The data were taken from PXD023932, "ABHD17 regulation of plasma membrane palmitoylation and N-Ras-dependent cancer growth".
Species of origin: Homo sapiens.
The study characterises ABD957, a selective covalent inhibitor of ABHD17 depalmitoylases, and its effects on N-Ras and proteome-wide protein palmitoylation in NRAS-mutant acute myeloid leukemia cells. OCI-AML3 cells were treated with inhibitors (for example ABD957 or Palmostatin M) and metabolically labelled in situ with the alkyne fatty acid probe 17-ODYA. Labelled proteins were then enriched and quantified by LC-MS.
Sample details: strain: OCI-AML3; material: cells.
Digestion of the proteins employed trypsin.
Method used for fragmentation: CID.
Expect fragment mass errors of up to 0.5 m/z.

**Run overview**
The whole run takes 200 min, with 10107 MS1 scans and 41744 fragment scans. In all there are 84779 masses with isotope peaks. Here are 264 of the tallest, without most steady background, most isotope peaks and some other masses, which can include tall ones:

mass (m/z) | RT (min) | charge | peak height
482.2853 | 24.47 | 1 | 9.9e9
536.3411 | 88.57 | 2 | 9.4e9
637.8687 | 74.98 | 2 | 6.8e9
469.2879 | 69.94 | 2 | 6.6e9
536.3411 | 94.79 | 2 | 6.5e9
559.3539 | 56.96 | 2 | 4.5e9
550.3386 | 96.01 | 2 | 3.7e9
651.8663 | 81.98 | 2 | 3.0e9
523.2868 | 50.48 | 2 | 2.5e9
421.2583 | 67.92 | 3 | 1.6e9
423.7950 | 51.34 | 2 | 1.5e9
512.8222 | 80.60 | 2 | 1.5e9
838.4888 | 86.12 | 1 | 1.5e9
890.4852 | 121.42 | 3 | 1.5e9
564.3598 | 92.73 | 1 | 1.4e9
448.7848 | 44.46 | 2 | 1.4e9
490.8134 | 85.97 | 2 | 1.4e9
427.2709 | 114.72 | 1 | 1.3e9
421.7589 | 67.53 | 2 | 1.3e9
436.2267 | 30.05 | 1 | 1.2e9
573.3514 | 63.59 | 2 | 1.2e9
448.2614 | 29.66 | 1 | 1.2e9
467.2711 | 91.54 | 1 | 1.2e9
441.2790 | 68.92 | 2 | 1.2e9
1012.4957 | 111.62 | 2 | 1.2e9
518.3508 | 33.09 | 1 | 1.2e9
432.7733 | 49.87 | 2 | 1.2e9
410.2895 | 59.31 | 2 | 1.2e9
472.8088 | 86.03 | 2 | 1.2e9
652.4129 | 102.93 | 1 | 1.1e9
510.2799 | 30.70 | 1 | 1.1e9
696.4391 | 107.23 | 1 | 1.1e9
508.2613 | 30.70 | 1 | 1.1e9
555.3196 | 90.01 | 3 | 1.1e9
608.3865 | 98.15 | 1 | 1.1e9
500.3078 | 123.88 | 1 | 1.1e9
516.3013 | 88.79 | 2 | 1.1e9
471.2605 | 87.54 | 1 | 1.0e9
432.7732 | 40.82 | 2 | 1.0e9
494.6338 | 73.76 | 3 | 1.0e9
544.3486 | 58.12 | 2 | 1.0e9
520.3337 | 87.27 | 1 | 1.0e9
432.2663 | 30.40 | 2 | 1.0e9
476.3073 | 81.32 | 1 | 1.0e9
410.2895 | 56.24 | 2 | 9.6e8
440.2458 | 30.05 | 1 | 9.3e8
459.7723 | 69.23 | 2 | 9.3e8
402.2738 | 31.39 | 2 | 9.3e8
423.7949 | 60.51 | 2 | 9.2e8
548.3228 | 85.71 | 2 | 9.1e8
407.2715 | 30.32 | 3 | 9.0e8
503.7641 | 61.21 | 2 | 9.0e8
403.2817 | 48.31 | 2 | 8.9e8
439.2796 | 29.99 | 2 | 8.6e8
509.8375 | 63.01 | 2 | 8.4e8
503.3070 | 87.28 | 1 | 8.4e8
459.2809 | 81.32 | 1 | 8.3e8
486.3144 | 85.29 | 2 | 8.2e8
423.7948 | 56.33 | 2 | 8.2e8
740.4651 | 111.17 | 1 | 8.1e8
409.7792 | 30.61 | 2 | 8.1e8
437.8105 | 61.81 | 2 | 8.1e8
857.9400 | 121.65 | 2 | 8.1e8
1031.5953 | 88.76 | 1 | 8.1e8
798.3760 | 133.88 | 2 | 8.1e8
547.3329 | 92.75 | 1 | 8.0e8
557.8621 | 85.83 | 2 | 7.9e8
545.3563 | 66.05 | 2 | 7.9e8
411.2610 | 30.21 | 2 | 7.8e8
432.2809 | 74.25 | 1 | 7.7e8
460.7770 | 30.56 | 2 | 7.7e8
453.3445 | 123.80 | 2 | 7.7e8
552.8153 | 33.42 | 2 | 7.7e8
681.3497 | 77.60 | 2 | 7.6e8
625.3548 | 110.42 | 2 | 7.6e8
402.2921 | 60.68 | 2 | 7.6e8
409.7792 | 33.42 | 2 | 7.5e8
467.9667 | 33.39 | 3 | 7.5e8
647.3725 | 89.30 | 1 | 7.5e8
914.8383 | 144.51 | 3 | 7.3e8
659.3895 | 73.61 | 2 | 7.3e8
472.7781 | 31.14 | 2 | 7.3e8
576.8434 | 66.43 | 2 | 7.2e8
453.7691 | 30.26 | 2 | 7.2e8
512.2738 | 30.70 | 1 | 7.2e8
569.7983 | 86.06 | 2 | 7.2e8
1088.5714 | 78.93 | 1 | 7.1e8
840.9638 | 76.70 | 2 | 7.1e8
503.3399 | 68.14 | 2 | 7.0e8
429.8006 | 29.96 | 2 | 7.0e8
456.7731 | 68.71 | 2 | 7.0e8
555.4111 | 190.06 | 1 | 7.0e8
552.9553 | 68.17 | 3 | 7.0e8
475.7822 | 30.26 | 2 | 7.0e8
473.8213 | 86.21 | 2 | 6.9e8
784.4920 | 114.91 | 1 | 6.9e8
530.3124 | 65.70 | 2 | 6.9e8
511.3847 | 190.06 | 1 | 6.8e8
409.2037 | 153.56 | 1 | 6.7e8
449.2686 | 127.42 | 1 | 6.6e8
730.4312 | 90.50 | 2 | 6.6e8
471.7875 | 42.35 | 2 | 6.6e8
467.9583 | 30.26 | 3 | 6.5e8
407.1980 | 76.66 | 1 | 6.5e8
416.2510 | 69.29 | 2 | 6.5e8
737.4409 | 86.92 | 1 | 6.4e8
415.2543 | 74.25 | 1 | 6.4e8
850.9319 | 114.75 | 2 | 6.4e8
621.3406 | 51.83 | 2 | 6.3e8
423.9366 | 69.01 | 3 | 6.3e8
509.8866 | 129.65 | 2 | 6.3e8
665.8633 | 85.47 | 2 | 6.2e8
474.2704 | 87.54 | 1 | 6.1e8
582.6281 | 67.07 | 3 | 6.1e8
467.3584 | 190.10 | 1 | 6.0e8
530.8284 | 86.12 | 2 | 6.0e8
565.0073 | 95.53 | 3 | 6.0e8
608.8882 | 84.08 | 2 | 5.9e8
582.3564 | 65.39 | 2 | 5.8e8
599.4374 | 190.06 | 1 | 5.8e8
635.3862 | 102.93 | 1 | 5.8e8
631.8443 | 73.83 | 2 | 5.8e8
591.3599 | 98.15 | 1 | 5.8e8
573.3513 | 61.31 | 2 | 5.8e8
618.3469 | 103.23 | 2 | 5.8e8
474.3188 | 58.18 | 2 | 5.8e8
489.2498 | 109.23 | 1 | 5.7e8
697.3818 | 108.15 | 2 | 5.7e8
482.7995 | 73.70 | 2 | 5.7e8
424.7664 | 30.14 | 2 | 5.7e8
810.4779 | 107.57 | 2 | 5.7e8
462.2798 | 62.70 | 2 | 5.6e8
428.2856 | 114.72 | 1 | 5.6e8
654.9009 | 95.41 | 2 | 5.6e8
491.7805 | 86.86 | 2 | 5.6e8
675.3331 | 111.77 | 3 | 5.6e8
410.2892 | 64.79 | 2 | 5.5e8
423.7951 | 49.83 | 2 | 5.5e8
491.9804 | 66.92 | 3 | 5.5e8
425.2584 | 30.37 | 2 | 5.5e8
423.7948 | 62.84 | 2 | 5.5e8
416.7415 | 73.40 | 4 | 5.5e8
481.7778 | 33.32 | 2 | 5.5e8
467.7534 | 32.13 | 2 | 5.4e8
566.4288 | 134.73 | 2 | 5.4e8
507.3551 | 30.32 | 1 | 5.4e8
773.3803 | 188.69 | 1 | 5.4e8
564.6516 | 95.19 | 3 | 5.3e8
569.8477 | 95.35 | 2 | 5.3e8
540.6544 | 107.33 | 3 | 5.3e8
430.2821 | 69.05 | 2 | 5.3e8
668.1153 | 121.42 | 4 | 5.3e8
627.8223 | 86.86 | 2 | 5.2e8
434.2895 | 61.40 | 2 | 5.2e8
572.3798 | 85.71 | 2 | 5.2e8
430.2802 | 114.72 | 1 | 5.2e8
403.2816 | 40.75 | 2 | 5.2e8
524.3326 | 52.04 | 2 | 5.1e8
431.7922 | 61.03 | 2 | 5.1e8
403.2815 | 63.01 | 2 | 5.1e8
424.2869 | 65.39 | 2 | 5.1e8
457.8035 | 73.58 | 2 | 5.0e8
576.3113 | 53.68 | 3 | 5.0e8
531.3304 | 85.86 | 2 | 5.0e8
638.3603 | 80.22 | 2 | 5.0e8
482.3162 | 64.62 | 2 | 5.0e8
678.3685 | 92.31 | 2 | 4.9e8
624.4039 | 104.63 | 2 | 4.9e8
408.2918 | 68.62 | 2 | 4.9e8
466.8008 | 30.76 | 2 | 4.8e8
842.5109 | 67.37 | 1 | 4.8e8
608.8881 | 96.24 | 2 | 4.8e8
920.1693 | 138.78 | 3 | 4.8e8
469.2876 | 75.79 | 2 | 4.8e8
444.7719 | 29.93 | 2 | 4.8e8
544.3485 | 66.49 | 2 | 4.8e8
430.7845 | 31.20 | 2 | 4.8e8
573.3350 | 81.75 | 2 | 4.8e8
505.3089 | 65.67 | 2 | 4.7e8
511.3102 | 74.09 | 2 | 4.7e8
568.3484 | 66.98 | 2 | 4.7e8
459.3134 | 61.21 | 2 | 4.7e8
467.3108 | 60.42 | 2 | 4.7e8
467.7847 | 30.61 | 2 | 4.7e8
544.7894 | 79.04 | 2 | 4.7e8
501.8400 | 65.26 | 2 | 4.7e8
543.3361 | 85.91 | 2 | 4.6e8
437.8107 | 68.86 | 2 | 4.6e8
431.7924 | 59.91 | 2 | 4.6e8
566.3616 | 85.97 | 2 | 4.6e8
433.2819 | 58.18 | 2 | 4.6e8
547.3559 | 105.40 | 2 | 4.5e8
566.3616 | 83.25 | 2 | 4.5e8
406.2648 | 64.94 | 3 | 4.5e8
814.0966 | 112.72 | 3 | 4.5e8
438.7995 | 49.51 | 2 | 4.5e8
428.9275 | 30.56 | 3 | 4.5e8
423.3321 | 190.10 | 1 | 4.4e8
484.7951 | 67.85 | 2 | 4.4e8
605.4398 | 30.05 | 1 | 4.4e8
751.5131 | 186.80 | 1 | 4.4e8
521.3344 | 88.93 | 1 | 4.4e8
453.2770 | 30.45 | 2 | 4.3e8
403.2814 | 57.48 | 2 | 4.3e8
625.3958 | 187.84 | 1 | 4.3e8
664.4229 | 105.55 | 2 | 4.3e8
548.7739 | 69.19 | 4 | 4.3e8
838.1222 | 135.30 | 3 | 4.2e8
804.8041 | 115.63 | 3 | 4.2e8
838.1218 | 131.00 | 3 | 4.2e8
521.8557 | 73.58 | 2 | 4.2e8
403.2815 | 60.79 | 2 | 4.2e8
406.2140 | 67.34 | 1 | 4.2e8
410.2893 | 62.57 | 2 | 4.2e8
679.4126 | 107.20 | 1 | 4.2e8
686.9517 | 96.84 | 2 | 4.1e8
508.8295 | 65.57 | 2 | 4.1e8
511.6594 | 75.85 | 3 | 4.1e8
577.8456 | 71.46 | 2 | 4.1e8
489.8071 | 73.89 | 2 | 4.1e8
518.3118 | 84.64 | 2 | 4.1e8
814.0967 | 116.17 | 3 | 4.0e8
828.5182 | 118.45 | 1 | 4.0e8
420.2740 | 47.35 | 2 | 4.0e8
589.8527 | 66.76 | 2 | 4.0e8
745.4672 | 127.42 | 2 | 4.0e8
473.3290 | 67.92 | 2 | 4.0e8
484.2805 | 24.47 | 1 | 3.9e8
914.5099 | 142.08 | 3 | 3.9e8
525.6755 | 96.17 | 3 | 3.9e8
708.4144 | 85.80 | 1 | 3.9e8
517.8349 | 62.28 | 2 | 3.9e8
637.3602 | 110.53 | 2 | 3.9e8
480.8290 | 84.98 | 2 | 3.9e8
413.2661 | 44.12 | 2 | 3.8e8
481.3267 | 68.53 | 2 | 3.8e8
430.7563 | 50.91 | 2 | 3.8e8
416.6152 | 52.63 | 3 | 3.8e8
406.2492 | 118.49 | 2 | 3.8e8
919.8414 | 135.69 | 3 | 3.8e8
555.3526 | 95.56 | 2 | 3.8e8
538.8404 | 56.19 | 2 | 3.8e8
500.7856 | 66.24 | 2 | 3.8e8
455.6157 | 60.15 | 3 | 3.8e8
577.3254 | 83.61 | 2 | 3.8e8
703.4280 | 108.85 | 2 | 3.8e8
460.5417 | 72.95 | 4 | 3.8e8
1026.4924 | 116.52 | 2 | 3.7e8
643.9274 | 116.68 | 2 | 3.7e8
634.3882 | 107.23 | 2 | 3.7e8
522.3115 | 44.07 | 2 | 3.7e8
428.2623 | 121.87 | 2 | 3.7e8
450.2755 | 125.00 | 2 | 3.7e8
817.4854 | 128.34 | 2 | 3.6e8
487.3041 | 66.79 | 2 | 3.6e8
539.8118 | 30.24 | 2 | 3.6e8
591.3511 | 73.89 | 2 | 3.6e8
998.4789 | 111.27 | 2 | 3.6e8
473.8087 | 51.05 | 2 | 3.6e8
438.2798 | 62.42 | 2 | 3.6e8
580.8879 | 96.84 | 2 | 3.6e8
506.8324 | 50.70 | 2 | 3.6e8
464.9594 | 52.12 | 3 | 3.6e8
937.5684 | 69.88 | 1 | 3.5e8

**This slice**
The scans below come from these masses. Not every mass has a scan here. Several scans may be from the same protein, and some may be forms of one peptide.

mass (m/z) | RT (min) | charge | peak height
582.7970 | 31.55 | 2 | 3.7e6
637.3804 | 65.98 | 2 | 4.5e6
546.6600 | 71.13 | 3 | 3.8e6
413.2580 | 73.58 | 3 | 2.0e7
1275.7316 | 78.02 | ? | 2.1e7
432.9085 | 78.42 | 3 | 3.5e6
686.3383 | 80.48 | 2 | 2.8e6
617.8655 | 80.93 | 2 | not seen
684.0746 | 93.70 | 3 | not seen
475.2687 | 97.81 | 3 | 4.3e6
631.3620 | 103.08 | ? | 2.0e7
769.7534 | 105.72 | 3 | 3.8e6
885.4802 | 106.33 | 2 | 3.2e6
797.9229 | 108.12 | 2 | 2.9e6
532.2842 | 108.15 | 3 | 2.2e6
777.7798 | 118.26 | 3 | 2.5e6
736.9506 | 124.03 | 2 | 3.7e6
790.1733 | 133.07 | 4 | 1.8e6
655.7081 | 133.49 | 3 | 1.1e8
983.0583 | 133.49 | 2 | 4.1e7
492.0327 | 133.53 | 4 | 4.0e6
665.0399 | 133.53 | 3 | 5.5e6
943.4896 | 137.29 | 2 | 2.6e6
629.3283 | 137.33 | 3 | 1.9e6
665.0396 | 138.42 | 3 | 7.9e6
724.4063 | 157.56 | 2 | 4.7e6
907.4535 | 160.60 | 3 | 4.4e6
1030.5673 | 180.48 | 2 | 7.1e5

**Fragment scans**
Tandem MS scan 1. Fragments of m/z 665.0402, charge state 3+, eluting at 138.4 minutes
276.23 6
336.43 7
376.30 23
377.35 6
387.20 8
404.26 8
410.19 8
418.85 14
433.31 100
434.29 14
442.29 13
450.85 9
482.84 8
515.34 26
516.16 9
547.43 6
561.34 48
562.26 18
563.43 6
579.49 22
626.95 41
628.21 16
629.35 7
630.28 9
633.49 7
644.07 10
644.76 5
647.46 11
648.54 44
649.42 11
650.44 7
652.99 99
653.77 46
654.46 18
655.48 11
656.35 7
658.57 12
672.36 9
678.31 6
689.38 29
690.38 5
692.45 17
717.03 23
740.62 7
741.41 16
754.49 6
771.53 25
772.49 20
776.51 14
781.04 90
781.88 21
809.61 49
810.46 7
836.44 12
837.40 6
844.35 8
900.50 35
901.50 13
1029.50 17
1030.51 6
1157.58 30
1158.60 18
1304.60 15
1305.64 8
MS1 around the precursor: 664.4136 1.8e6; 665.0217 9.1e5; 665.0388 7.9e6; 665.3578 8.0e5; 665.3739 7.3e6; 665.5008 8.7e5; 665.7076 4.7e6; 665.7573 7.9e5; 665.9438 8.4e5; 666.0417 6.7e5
Identified fragments:
- y(1), 376.30
- y(2), 433.31
- y(3), 561.34
- y(4), 689.38
- y(5), 836.44
- y(5)^2+, 418.85
- y(6)^2+, 482.84
- y(7)^2+, 547.43
- b(5), 771.53
- b(6), 900.50
- b(6)^2+, 450.85
- b(7), 1029.50
- b(7)^2+, 515.34
- b(8), 1157.58
- b(8)^2+, 579.49
- b(9), 1304.60
- b(9)^2+, 652.99
- b(10)^2+, 717.03
- b(11)^2+, 781.04
- b(12)^2+, 809.61
- y(4)-17, 672.36
- b(5)-17, 754.49
- b(9)-18^2+, 644.07
- y(1) isotope, 377.35
- y(2) isotope, 434.29
- y(3) isotope, 562.26
- y(4) isotope, 690.38
- y(5) isotope, 837.40
- b(6) isotope, 901.50
- b(7) isotope, 1030.51
- b(8) isotope, 1158.60
- b(9) isotope, 1305.64
Ranked matches:
1. (+229.16)-ISS(+27.99)LLEEQFQQGK(+229.16) (45%)
2. (+229.16)-IS(+27.99)SLLEEQFQQGK(+229.16) (40%)
The peaks do not settle the modification site.

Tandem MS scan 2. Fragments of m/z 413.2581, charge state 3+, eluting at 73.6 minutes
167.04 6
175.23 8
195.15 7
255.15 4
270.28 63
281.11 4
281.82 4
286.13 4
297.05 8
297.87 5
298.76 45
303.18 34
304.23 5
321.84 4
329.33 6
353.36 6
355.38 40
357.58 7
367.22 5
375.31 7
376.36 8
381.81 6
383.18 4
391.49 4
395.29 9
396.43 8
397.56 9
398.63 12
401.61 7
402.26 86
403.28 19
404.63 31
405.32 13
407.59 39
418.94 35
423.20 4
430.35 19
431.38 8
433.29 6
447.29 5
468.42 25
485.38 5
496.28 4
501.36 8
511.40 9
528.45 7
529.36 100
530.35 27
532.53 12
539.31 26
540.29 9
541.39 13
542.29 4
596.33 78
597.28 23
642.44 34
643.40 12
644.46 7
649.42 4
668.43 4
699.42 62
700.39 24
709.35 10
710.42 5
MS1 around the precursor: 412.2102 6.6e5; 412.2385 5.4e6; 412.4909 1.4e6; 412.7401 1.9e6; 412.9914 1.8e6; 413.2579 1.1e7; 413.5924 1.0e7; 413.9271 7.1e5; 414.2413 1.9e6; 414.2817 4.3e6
Identified fragments:
- y(1), 175.23
- y(2), 303.18
- y(3), 402.26
- y(4), 539.31
- y(4)^2+, 270.28
- y(5), 596.33
- y(5)^2+, 298.76
- y(6), 709.35
- y(6)^2+, 355.38
- y(7)^2+, 404.63
- b(1), 329.33
- b(2), 430.35
- b(3), 529.36
- b(4), 642.44
- b(5), 699.42
- b(6)^2+, 418.94
- b(7)^2+, 468.42
- b(8)^2+, 532.53
- y(2)-17, 286.13
- b(3)-18, 511.40
- a(3), 501.36
- parent-18^3+, 407.59
- y(3) isotope, 403.28
- b(2) isotope, 431.38
- b(3) isotope, 530.35
- y(4) isotope, 540.29
- y(5) isotope, 597.28
- b(4) isotope, 643.40
- b(5) isotope, 700.39
- y(6) isotope, 710.42
Ranked matches:
1. (+229.16)-VTVLGHVQR (99%)

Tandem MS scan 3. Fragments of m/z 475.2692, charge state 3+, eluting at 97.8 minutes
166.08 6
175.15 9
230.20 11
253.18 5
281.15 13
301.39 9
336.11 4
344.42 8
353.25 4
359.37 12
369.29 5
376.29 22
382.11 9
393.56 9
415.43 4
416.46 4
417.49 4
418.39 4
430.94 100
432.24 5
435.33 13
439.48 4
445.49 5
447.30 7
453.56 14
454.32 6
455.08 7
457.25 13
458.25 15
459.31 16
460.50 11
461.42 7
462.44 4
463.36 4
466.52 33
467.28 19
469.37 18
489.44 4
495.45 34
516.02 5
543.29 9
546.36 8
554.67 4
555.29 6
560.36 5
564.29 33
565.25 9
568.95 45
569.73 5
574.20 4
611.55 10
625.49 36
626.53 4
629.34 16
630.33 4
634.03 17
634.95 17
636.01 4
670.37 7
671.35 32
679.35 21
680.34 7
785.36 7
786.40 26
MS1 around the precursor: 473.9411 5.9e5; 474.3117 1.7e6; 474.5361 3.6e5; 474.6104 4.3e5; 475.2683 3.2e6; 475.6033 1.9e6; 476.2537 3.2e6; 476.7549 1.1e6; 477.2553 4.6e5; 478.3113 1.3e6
Identified fragments:
- y(1), 175.15
- y(3), 435.33
- y(4), 564.29
- y(5), 679.35
- b(5)^2+, 430.94
- b(6)^2+, 495.45
- b(7)^2+, 568.95
- b(8)^2+, 625.49
- b(3)-17, 629.34
- parent-18^3+, 469.37
- y(4) isotope, 565.25
- b(3)-17 isotope, 630.33
- y(5) isotope, 680.34
Ranked matches:
1. (+229.16)-RPYVDEFLR (98%)

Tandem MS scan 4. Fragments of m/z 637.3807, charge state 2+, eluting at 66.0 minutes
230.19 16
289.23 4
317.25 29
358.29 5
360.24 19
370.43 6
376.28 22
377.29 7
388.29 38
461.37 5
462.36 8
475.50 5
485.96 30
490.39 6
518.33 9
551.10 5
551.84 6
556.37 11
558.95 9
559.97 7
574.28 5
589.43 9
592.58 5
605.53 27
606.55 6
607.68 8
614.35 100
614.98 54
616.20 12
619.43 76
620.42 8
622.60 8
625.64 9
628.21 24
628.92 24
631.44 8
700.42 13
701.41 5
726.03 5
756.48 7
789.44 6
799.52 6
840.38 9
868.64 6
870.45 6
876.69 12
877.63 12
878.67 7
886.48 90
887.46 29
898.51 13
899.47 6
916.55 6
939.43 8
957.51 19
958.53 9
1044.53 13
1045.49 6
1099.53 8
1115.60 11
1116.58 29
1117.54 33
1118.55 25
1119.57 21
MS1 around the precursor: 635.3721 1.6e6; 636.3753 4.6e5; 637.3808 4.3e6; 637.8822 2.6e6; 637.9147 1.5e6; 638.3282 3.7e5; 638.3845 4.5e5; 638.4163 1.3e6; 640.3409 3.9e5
Identified fragments:
- y(1), 376.28
- y(2), 475.50
- y(4), 589.43
- y(6), 789.44
- y(7), 886.48
- y(8), 957.51
- b(1), 317.25
- b(2), 388.29
- b(4), 556.37
- b(7), 799.52
- b(8), 898.51
- y(1)-18, 358.29
- y(5)-18, 700.42
- y(7)-18, 868.64
- a(1), 289.23
- a(2), 360.24
- a(8), 870.45
- parent-18^2+, 628.21
- y(1) isotope, 377.29
- y(7) isotope, 887.46
- b(8) isotope, 899.47
- y(8) isotope, 958.53
Ranked matches:
1. (+229.16)-SAPAT(+27.99)GGVK(+229.16) (90%)

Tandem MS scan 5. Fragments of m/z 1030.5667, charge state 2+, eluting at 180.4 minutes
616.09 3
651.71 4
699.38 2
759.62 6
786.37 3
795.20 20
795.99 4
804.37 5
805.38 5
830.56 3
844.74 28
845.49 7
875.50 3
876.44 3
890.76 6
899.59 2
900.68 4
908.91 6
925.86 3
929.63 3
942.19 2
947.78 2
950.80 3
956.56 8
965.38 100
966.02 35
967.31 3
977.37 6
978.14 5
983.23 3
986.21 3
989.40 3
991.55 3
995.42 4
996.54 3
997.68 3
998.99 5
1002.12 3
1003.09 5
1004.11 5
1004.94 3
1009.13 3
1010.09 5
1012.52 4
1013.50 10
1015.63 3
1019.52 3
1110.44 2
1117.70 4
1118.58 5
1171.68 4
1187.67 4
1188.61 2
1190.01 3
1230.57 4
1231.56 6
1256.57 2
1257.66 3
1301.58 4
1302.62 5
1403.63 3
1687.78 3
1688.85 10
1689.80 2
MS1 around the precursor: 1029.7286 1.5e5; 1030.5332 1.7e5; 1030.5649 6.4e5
Identified fragments:
- y(7), 759.62
- y(8), 830.56
- y(12), 1256.57
- b(6), 804.37
- b(7), 875.50
- b(8), 989.40
- b(9), 1117.70
- b(10), 1230.57
- b(11), 1301.58
- b(15), 1687.78
- b(6)-18, 786.37
Ranked matches:
1. (+229.16)-AFAGDIANQLATDAVQIL (90%)

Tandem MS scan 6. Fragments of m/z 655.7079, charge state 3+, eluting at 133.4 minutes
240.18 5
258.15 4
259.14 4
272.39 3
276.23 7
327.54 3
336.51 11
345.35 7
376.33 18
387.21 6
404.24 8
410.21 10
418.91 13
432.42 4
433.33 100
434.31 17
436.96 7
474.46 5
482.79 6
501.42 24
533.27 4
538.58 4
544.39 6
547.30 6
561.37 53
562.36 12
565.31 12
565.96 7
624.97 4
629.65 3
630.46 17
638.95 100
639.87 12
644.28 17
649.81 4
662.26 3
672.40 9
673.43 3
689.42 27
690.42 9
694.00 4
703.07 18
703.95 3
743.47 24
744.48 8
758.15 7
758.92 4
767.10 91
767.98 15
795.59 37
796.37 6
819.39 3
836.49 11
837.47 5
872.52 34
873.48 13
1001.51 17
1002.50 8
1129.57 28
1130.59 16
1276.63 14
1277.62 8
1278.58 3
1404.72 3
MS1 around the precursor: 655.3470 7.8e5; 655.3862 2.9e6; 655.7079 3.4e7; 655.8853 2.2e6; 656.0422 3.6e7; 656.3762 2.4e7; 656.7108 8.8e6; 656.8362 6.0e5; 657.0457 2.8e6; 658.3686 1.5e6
Identified fragments:
- y(1), 376.33
- y(2), 433.33
- y(3), 561.37
- y(4), 689.42
- y(4)^2+, 345.35
- y(5), 836.49
- y(5)^2+, 418.91
- y(6)^2+, 482.79
- y(7)^2+, 547.30
- b(4), 630.46
- b(5), 743.47
- b(6), 872.52
- b(6)^2+, 436.96
- b(7), 1001.51
- b(7)^2+, 501.42
- b(8), 1129.57
- b(8)^2+, 565.31
- b(9), 1276.63
- b(9)^2+, 638.95
- b(10), 1404.72
- b(10)^2+, 703.07
- b(11)^2+, 767.10
- b(12)^2+, 795.59
- y(3)-17, 544.39
- y(4)-17, 672.40
- y(5)-17, 819.39
- b(10)-18^2+, 694.00
- parent-18^3+, 649.81
- y(2) isotope, 434.31
- y(3) isotope, 562.36
- y(4)-17 isotope, 673.43
- y(4) isotope, 690.42
- b(5) isotope, 744.48
- y(5) isotope, 837.47
- b(6) isotope, 873.48
- b(7) isotope, 1002.50
- b(8) isotope, 1130.59
- b(9) isotope, 1277.62
Ranked matches:
1. (+229.16)-ISSLLEEQFQQGK(+229.16) (99%)

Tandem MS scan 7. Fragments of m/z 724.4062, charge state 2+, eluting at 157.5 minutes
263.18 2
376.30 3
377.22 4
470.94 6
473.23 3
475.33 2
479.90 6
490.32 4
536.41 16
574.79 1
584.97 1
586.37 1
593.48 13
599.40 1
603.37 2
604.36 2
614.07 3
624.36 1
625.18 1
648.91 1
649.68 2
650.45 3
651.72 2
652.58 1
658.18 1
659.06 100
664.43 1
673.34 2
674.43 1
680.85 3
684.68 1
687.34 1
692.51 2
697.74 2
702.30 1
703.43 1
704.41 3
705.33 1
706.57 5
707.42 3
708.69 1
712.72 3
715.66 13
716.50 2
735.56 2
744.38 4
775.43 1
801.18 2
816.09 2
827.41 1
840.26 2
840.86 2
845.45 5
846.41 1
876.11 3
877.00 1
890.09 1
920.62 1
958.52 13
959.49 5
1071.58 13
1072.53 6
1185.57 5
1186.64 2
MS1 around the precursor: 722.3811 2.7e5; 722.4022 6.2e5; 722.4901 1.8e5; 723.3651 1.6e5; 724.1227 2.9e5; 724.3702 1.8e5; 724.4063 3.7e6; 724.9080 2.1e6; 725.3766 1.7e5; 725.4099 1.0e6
Identified fragments:
- y(3), 377.22
- y(4), 490.32
- y(6), 704.41
- b(6), 744.38
- b(7), 845.45
- b(8), 958.52
- b(9), 1071.58
- b(10), 1185.57
- y(4)-17, 473.23
- parent-18^2+, 715.66
- y(6) isotope, 705.33
- b(7) isotope, 846.41
- b(8) isotope, 959.49
- b(9) isotope, 1072.53
- b(10) isotope, 1186.64
Ranked matches:
1. (+229.16)-VGASEATLLNML (99%)

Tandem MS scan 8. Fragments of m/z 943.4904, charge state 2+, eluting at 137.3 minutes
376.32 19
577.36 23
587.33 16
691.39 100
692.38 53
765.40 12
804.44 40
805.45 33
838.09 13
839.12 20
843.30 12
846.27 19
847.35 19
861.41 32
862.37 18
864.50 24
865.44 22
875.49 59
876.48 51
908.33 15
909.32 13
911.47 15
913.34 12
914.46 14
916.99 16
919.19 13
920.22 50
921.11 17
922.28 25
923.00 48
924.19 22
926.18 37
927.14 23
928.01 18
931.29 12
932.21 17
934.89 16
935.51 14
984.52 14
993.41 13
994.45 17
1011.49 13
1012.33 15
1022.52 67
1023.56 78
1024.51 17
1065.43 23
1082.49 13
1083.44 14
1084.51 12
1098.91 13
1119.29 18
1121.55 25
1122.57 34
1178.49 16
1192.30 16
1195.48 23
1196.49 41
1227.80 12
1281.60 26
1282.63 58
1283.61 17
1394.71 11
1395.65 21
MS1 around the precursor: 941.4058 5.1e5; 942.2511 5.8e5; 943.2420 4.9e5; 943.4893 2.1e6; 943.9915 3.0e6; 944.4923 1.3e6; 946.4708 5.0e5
Identified fragments:
- y(1), 376.32
- y(3), 577.36
- y(4), 691.39
- y(5), 804.44
- y(6), 875.49
- y(7), 1022.52
- y(8), 1121.55
- y(9), 1281.60
- y(10), 1394.71
- b(7), 765.40
- b(9), 1011.49
- b(10), 1082.49
- b(11), 1195.48
- b(6)-18, 587.33
- b(8)-18, 846.27
- b(9)-18, 993.41
- a(13), 1395.65
- y(13)^2+ or b(8), 864.50
- y(4) isotope, 692.38
Ranked matches:
1. TGEGFLC(+57.02)VFAINNSK(+229.16) (99%)

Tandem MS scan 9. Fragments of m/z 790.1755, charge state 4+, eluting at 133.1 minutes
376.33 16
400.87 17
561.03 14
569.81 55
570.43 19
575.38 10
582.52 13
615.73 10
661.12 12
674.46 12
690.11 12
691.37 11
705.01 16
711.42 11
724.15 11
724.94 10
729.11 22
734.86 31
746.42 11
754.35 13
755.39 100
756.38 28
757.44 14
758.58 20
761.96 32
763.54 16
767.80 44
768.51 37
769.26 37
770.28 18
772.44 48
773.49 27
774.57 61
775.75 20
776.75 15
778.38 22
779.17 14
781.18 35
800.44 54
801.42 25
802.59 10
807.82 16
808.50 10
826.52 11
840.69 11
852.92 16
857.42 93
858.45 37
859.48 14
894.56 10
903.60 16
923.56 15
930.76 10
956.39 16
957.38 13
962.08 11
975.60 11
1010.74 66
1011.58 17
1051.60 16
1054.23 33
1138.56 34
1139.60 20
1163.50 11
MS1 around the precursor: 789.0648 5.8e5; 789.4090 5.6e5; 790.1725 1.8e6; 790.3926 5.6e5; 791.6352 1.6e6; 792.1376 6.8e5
Identified fragments:
- y(7), 800.44
- y(7)^2+, 400.87
- y(8), 857.42
- y(9), 956.39
- y(19)^2+, 962.08
- y(20)^2+, 1010.74
- y(21)^2+, 1054.23
- b(6), 755.39
- b(8), 923.56
- b(9), 1051.60
- b(10), 1138.56
- b(6) isotope, 756.38
- y(7) isotope, 801.42
- y(8) isotope, 858.45
- b(10) isotope, 1139.60
Ranked matches:
1. (+229.16)-GLGGLQPAQSPPLSPEDSLGAVGPASLEQR (90%)

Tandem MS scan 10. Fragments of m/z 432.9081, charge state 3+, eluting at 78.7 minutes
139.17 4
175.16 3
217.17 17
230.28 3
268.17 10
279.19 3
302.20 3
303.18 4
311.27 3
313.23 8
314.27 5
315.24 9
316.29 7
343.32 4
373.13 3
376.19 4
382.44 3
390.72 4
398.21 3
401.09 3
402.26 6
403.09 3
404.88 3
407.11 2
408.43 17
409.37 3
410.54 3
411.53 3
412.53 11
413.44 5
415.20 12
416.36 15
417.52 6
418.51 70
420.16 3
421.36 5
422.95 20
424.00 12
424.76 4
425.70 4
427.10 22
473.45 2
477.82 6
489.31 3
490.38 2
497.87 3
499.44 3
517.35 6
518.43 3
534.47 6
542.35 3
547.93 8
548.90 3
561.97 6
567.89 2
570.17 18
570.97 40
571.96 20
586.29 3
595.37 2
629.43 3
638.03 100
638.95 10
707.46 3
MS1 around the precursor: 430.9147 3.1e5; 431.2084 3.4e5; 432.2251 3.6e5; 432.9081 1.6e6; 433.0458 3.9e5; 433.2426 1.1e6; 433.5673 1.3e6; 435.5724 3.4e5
Identified fragments: none
Ranked matches: unknown

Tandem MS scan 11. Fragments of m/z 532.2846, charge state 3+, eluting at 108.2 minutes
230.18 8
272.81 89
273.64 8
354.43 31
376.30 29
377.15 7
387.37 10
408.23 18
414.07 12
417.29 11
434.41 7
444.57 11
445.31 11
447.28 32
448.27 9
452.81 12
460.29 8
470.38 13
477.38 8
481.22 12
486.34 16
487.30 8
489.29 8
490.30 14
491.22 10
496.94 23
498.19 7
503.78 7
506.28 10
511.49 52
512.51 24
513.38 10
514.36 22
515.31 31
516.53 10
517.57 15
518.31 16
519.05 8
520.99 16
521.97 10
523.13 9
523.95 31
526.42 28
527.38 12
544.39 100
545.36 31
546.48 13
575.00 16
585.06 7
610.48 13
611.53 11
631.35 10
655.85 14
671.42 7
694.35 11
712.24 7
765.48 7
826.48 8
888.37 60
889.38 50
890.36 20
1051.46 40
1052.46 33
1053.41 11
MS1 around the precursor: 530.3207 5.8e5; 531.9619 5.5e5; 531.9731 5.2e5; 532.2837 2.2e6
Identified fragments:
- y(1), 376.30
- y(2), 447.28
- y(3), 544.39
- y(3)^2+, 272.81
- y(4)^2+, 354.43
- b(2), 490.30
- b(4)^2+, 387.37
- b(5), 888.37
- b(6), 1051.46
- b(7)^2+, 575.00
- b(8)^2+, 610.48
- y(1) isotope, 377.15
- y(2) isotope, 448.27
- y(3) isotope, 545.36
- b(6) isotope, 1052.46
Ranked matches:
1. (+229.16)-MEPWDYPAK(+229.16) (99%)

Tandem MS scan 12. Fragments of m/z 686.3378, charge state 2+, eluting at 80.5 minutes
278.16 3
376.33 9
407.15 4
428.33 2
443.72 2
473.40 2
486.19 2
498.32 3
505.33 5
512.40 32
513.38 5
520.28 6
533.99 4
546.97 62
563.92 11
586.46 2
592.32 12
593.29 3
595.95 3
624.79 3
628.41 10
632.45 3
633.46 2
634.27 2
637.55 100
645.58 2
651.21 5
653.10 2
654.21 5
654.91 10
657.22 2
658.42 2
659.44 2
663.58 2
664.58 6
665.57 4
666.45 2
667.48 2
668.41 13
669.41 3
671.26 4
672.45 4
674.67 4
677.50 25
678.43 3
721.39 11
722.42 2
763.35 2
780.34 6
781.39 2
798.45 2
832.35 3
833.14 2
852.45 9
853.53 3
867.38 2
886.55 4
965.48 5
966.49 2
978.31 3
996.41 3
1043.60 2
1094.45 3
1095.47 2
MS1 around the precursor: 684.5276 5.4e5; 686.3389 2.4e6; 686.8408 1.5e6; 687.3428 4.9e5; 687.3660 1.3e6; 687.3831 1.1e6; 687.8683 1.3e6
Identified fragments:
- y(1), 376.33
- y(2), 505.33
- y(3), 592.32
- y(4), 721.39
- y(5), 852.45
- y(6), 965.48
- b(2), 278.16
- b(3), 407.15
- b(4), 520.28
- b(5), 651.21
- b(6), 780.34
- b(7), 867.38
- b(8), 996.41
- b(5)-17, 634.27
- b(6)-17, 763.35
- b(8)-18, 978.31
- parent-18^2+, 677.50
- y(3) isotope, 593.29
- y(4) isotope, 722.42
- b(6) isotope, 781.39
- y(5) isotope, 853.53
- y(6) isotope, 966.49
Ranked matches:
1. NYELMESEK(+229.16) (99%)

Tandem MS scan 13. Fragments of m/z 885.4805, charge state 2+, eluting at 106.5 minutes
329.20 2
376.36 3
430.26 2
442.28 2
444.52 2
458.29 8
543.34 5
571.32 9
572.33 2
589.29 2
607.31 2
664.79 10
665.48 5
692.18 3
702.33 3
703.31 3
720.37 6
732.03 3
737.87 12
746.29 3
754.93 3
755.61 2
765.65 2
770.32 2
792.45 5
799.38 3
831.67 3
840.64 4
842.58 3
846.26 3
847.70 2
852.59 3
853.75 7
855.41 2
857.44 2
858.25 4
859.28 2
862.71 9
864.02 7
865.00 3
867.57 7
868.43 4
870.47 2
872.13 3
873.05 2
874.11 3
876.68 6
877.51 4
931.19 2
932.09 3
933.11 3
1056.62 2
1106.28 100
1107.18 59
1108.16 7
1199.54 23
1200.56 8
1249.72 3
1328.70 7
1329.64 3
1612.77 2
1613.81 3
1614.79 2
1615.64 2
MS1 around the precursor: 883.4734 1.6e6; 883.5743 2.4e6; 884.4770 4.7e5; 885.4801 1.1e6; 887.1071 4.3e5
Identified fragments:
- y(1), 376.36
- y(5), 792.45
- y(8), 1199.54
- b(2), 458.29
- b(3), 571.32
- a(3), 543.34
- b(3) isotope, 572.33
- y(8) isotope, 1200.56
Ranked matches:
1. (+229.16)-NNIPYFETS(+27.99)AK(+229.16) (55%)
2. (+229.16)-NNIPYFET(+27.99)SAK(+229.16) (35%)
The peaks do not settle the modification site.

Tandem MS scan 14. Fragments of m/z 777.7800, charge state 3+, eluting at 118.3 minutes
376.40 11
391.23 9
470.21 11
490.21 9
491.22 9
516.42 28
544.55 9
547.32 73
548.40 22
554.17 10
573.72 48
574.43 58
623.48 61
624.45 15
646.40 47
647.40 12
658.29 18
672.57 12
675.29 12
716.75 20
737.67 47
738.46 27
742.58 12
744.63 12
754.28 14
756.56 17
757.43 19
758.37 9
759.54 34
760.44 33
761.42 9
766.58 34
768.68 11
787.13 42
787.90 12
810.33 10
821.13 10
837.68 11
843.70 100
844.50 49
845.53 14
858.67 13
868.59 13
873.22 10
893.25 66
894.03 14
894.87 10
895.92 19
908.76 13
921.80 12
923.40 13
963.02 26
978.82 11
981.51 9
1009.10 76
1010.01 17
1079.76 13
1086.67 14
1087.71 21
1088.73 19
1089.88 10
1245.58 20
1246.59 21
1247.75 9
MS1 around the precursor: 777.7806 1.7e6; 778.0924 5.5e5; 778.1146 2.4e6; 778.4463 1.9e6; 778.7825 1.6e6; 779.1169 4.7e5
Identified fragments:
- y(1), 376.40
- y(2), 490.21
- y(3), 547.32
- y(4), 646.40
- y(5), 759.54
- y(6), 858.67
- y(8), 1086.67
- b(5)^2+, 516.42
- b(6)^2+, 573.72
- b(7), 1245.58
- b(7)^2+, 623.48
- b(9)^2+, 737.67
- b(10)^2+, 787.13
- b(11)^2+, 843.70
- b(12)^2+, 893.25
- b(13)^2+, 921.80
- b(14)^2+, 978.82
- y(3) isotope, 548.40
- y(4) isotope, 647.40
Ranked matches:
1. (+229.16)-VK(+229.16)DS(+27.99)DDVPMVLVGNK(+229.16) (85%)

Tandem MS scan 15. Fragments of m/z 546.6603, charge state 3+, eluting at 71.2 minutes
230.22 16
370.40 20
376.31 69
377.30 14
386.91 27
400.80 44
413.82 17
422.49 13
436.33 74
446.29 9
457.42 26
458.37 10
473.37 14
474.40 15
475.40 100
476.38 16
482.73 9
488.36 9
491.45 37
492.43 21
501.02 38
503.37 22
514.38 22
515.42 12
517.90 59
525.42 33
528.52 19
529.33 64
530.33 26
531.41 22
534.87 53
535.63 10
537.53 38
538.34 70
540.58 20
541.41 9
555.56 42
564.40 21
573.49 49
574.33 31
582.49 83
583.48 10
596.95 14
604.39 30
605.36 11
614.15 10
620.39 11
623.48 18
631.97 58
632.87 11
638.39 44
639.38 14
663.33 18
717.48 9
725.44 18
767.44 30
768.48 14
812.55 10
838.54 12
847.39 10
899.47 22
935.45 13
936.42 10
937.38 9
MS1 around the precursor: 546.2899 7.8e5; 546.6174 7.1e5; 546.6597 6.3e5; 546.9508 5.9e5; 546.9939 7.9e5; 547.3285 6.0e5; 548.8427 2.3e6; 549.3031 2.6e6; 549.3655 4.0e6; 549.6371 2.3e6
Identified fragments:
- y(1), 376.31
- y(2), 475.40
- y(3), 638.39
- y(4), 725.44
- y(5), 812.55
- y(6), 899.47
- y(8)^2+, 555.56
- b(3), 529.33
- b(5)^2+, 370.40
- b(6)^2+, 413.82
- b(8)^2+, 501.02
- b(9)^2+, 582.49
- b(10)^2+, 631.97
- y(3)-18, 620.39
- b(9)-18^2+, 573.49
- b(7)^2+ or y(2)-18, 457.42
- y(1) isotope, 377.30
- y(2) isotope, 476.38
- b(3) isotope, 530.33
- y(3) isotope, 639.38
Ranked matches:
1. NGK(+229.16)PISSSYVK(+229.16) (99%)

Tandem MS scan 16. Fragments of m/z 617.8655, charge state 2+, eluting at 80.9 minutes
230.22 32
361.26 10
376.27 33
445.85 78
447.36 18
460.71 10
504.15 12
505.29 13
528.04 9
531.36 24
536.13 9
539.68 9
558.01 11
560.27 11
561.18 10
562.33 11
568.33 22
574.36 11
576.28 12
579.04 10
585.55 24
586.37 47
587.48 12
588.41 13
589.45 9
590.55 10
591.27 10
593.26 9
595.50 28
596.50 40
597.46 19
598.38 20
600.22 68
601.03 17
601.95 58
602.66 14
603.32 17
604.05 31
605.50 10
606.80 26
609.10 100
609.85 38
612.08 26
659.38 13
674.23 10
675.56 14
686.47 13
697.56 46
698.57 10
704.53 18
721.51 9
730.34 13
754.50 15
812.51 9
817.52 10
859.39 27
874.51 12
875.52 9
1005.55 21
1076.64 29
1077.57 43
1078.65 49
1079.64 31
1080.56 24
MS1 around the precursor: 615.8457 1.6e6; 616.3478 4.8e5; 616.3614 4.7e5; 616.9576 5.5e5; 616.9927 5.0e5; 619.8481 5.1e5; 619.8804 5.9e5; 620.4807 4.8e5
Identified fragments:
- y(1), 376.27
- y(2), 505.29
- y(3), 576.28
- y(4), 704.53
- y(5), 817.52
- b(3), 531.36
- b(4), 659.38
- b(5), 730.34
- b(6), 859.39
- parent-18^2+, 609.10
Ranked matches:
1. (+229.16)-GMLQAEK(+229.16) (95%)

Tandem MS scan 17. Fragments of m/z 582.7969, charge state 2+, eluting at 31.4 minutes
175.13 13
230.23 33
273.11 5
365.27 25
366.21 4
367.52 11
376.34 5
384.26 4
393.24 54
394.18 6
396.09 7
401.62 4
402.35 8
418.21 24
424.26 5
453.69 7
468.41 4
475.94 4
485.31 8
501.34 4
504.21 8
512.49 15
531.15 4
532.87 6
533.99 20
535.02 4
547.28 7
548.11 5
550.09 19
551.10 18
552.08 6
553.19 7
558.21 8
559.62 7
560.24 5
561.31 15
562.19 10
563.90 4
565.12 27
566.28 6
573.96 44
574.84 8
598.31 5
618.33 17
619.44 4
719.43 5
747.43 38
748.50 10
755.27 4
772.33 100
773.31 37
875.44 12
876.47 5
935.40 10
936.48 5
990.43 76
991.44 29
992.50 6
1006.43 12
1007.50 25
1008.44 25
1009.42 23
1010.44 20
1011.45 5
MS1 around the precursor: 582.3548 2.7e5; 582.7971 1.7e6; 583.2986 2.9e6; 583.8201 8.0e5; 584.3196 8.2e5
Identified fragments:
- y(1), 175.13
- y(3), 418.21
- y(4), 547.28
- y(6), 772.33
- b(1), 393.24
- b(3), 618.33
- b(4), 747.43
- b(5), 875.44
- b(6), 990.43
- y(2)-17, 273.11
- y(6)-17, 755.27
- a(1), 365.27
- a(4), 719.43
- parent-18^2+, 573.96
- b(1) isotope, 394.18
- b(3) isotope, 619.44
- b(4) isotope, 748.50
- y(6) isotope, 773.31
- b(5) isotope, 876.47
- b(6) isotope, 991.44
Ranked matches:
1. (+229.16)-YPQEQDR (95%)

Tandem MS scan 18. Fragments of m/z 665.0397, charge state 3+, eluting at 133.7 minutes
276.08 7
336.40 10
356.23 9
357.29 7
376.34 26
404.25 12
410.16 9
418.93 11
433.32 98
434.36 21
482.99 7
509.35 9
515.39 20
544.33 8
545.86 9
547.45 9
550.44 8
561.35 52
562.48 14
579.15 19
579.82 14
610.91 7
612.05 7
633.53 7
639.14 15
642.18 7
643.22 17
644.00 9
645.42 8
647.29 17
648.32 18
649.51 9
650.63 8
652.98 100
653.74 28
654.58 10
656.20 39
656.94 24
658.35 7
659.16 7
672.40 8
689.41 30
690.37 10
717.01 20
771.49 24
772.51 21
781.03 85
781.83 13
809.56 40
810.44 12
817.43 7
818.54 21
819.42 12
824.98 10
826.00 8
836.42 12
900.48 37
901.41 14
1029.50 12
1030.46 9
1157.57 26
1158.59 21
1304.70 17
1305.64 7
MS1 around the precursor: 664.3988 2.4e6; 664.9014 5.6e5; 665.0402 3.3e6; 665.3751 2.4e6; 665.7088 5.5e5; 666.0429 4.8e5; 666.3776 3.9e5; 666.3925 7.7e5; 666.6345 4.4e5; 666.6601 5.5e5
Identified fragments:
- y(1), 376.34
- y(2), 433.32
- y(3), 561.35
- y(4), 689.41
- y(5), 836.42
- y(5)^2+, 418.93
- y(6)^2+, 482.99
- y(7)^2+, 547.45
- y(8)^2+, 612.05
- b(4), 658.35
- b(5), 771.49
- b(6), 900.48
- b(7), 1029.50
- b(7)^2+, 515.39
- b(8), 1157.57
- b(9), 1304.70
- b(9)^2+, 652.98
- b(10)^2+, 717.01
- b(11)^2+, 781.03
- b(12)^2+, 809.56
- y(3)-17, 544.33
- y(4)-17, 672.40
- y(5)-18, 818.54
- y(2) isotope, 434.36
- y(3) isotope, 562.48
- y(4) isotope, 690.37
- b(6) isotope, 901.41
- b(7) isotope, 1030.46
- b(8) isotope, 1158.59
- b(9) isotope, 1305.64
Ranked matches:
1. (+229.16)-ISS(+27.99)LLEEQFQQGK(+229.16) (45%)
2. (+229.16)-IS(+27.99)SLLEEQFQQGK(+229.16) (45%)
The peaks do not settle the modification site.

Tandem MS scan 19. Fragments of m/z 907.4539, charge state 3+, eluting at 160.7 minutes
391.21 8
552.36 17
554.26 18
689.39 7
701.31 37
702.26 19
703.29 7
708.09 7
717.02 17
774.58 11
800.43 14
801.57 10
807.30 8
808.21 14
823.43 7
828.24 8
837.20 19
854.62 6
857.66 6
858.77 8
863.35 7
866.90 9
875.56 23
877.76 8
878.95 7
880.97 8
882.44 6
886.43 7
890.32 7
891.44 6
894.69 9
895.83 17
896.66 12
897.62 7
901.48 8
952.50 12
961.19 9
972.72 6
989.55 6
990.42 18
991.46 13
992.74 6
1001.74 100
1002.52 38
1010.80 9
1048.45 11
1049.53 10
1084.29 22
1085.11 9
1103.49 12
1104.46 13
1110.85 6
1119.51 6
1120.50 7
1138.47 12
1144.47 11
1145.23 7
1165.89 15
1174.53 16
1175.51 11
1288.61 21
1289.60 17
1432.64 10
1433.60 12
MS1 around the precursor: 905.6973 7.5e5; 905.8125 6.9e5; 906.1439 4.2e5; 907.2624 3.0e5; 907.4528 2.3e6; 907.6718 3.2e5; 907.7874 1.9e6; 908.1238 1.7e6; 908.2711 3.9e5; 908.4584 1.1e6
Identified fragments:
- y(3), 391.21
- y(4), 554.26
- y(5), 701.31
- y(6), 800.43
- y(8), 1048.45
- y(9), 1119.51
- y(12), 1432.64
- y(12)^2+, 717.02
- y(16)^2+, 894.69
- b(5), 689.39
- b(8), 990.42
- b(9), 1103.49
- b(9)^2+, 552.36
- b(10), 1174.53
- b(11), 1288.61
- b(15)^2+, 837.20
- b(17)^2+, 961.19
- b(18)^2+, 1010.80
- b(19)^2+, 1084.29
- b(20)^2+, 1165.89
- b(18)-18^2+, 1001.74
- y(5) isotope, 702.26
- b(8) isotope, 991.46
- b(10) isotope, 1175.51
- b(11) isotope, 1289.60
Ranked matches:
1. (+229.16)-AGFALDEGIANPTDAFTVFYSER (99%)

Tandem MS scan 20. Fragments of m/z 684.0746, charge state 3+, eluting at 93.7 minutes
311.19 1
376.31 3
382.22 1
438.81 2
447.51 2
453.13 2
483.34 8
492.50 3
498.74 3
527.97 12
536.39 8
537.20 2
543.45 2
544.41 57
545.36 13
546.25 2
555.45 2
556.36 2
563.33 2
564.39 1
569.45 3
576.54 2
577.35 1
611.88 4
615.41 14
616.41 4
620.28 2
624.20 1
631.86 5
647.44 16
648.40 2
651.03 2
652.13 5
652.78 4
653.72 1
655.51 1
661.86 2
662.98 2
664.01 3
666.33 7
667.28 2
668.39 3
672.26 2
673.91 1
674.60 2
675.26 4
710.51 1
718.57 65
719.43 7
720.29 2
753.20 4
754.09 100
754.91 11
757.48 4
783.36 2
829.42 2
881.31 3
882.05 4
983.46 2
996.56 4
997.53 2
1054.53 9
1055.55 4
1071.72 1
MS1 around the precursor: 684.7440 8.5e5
Identified fragments:
- y(1), 376.31
- y(3), 544.41
- y(4), 615.41
- y(6), 757.48
- y(9), 996.56
- y(9)^2+, 498.74
- b(10), 1054.53
- b(10)^2+, 527.97
- b(13)^2+, 647.44
- b(15)^2+, 718.57
- b(16)^2+, 754.09
- y(5)-18, 668.39
- b(9)-18^2+, 483.34
- y(3) isotope, 545.36
- y(4) isotope, 616.41
- y(9) isotope, 997.53
- b(10) isotope, 1055.55
Ranked matches:
1. (+229.16)-APVAAATTAAPAAAAAPAK(+229.16) (99%)

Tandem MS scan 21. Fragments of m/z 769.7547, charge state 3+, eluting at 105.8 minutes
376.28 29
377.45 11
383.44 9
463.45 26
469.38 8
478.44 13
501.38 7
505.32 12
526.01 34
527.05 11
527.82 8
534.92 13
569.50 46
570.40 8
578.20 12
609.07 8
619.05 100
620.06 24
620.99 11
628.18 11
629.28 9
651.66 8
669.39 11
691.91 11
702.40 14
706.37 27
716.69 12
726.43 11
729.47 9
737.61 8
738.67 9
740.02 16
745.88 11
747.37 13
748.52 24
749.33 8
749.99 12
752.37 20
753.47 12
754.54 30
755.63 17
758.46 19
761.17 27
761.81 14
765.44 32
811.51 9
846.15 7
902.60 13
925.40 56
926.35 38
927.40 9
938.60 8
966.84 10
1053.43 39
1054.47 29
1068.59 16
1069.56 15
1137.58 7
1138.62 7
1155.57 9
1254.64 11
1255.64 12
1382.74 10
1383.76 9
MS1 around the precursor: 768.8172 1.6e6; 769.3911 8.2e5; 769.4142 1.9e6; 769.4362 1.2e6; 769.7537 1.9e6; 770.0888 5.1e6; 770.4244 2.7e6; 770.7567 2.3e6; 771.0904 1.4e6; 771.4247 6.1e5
Identified fragments:
- y(1), 376.28
- y(2), 505.32
- y(4), 765.44
- y(4)^2+, 383.44
- y(5), 925.40
- y(5)^2+, 463.45
- y(6), 1053.43
- b(3), 501.38
- b(6), 754.54
- b(7), 811.51
- b(9)^2+, 478.44
- b(10), 1068.59
- b(10)^2+, 534.92
- b(11), 1155.57
- b(12), 1254.64
- b(12)^2+, 628.18
- b(13), 1382.74
- b(13)^2+, 691.91
- y(4)-18, 747.37
- y(11)-18^2+, 740.02
- b(9)-18^2+, 469.38
- b(10)-18^2+, 526.01
- b(11)-18, 1137.58
- b(11)-18^2+, 569.50
- b(12)-18^2+, 619.05
- a(6), 726.43
- b(6) isotope, 755.63
- y(5) isotope, 926.35
- y(6) isotope, 1054.47
- b(13) isotope, 1383.76
Ranked matches:
1. (+229.16)-TVAGPVGGSLSVQC(+57.02)PYEK(+229.16) (99%)

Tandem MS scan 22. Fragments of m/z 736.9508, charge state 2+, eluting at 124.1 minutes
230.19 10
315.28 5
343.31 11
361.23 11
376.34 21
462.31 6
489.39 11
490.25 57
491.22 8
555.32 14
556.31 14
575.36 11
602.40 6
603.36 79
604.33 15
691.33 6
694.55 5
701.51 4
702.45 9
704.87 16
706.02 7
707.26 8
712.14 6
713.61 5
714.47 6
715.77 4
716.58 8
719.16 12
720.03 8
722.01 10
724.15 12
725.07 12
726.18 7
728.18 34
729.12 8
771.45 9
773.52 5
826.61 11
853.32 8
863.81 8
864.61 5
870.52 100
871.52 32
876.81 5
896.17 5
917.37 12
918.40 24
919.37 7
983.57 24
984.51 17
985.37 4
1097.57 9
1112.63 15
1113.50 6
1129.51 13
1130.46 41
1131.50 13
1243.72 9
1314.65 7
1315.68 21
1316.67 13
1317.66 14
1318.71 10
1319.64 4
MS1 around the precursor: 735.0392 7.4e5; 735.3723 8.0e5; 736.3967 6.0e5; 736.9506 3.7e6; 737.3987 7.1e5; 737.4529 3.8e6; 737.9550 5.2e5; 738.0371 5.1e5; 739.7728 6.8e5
Identified fragments:
- y(1), 376.34
- y(2), 489.39
- y(4), 702.45
- y(5), 773.52
- y(6), 870.52
- y(7), 983.57
- y(8), 1112.63
- b(1), 361.23
- b(2), 490.25
- b(5), 771.45
- b(8), 1097.57
- a(2), 462.31
- a(3), 575.36
- y(3) or b(3), 603.36
- parent-18^2+, 728.18
- b(2) isotope, 491.22
- y(6) isotope, 871.52
- y(8) isotope, 1113.50
Ranked matches:
1. (+229.16)-MELPAVNLK(+229.16) (99%)

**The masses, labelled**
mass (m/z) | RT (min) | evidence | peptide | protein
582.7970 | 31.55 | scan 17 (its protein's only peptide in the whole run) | (+229.16)-YPQEQDR | SLC50A1 (rests on one peptide)
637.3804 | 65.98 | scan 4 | (+229.16)-SAPAT(+27.99)GGVK(+229.16) | H3C15 (or a close relative)
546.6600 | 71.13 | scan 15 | NGK(+229.16)PISSSYVK(+229.16) | PFKL
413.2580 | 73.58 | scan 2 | (+229.16)-VTVLGHVQR | PFKL (or a close relative)
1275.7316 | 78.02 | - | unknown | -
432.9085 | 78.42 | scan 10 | unknown | -
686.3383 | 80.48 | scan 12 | NYELMESEK(+229.16) | ERLIN2
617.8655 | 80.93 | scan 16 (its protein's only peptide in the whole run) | (+229.16)-GMLQAEK(+229.16) | USE1 (or a close relative) (rests on one peptide)
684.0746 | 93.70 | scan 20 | (+229.16)-APVAAATTAAPAAAAAPAK(+229.16) | RPLP0
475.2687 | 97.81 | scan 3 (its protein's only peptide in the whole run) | (+229.16)-RPYVDEFLR | CTDSP2 (rests on one peptide)
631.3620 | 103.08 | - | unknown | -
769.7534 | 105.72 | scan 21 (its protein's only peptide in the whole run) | (+229.16)-TVAGPVGGSLSVQC(+57.02)PYEK(+229.16) | CD300A (rests on one peptide)
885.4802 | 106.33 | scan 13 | (+229.16)-NNIPYFETS(+27.99)AK(+229.16) (site uncertain) | RAB7A
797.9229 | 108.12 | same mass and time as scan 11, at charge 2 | (+229.16)-MEPWDYPAK(+229.16) | MRPS34
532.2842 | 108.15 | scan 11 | (+229.16)-MEPWDYPAK(+229.16) | MRPS34
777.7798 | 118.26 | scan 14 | (+229.16)-VK(+229.16)DS(+27.99)DDVPMVLVGNK(+229.16) | NRAS (or a close relative)
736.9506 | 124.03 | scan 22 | (+229.16)-MELPAVNLK(+229.16) | AGTRAP
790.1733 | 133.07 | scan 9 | (+229.16)-GLGGLQPAQSPPLSPEDSLGAVGPASLEQR | SLC19A1
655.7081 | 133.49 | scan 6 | (+229.16)-ISSLLEEQFQQGK(+229.16) | RPS8
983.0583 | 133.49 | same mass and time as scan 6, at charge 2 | (+229.16)-ISSLLEEQFQQGK(+229.16) | RPS8
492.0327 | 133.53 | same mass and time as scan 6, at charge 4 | (+229.16)-ISSLLEEQFQQGK(+229.16) | RPS8
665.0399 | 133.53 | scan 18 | (+229.16)-ISS(+27.99)LLEEQFQQGK(+229.16) (site uncertain) | RPS8
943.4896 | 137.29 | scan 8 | TGEGFLC(+57.02)VFAINNSK(+229.16) | NRAS
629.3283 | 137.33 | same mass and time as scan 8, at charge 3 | TGEGFLC(+57.02)VFAINNSK(+229.16) | NRAS
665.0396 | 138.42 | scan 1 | (+229.16)-ISS(+27.99)LLEEQFQQGK(+229.16) (site uncertain) | RPS8
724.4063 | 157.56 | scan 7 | (+229.16)-VGASEATLLNML | RPLP0 (or a close relative)
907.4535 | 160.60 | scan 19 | (+229.16)-AGFALDEGIANPTDAFTVFYSER | ACY1
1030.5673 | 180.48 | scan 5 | (+229.16)-AFAGDIANQLATDAVQIL | ACADM

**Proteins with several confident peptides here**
- Scans 2 and 15: 2 peptides of ATP-dependent 6-phosphofructokinase, liver type (PFKL, P17858). These scans cover residues 270-280 and 293-301 of its 780 residues. 1 of the peptides could also come from a close relative.
- Scans 7 and 20: 2 peptides of Large ribosomal subunit protein uL10 (RPLP0, P05388). These scans cover residues 167-178 and 279-297 of its 317 residues. 1 of the peptides could also come from a close relative.
- Scans 8 and 14: 2 peptides of GTPase NRas (NRAS, P01111). These scans cover residues 74-88 and 103-117 of its 189 residues. 1 of the peptides could also come from a close relative.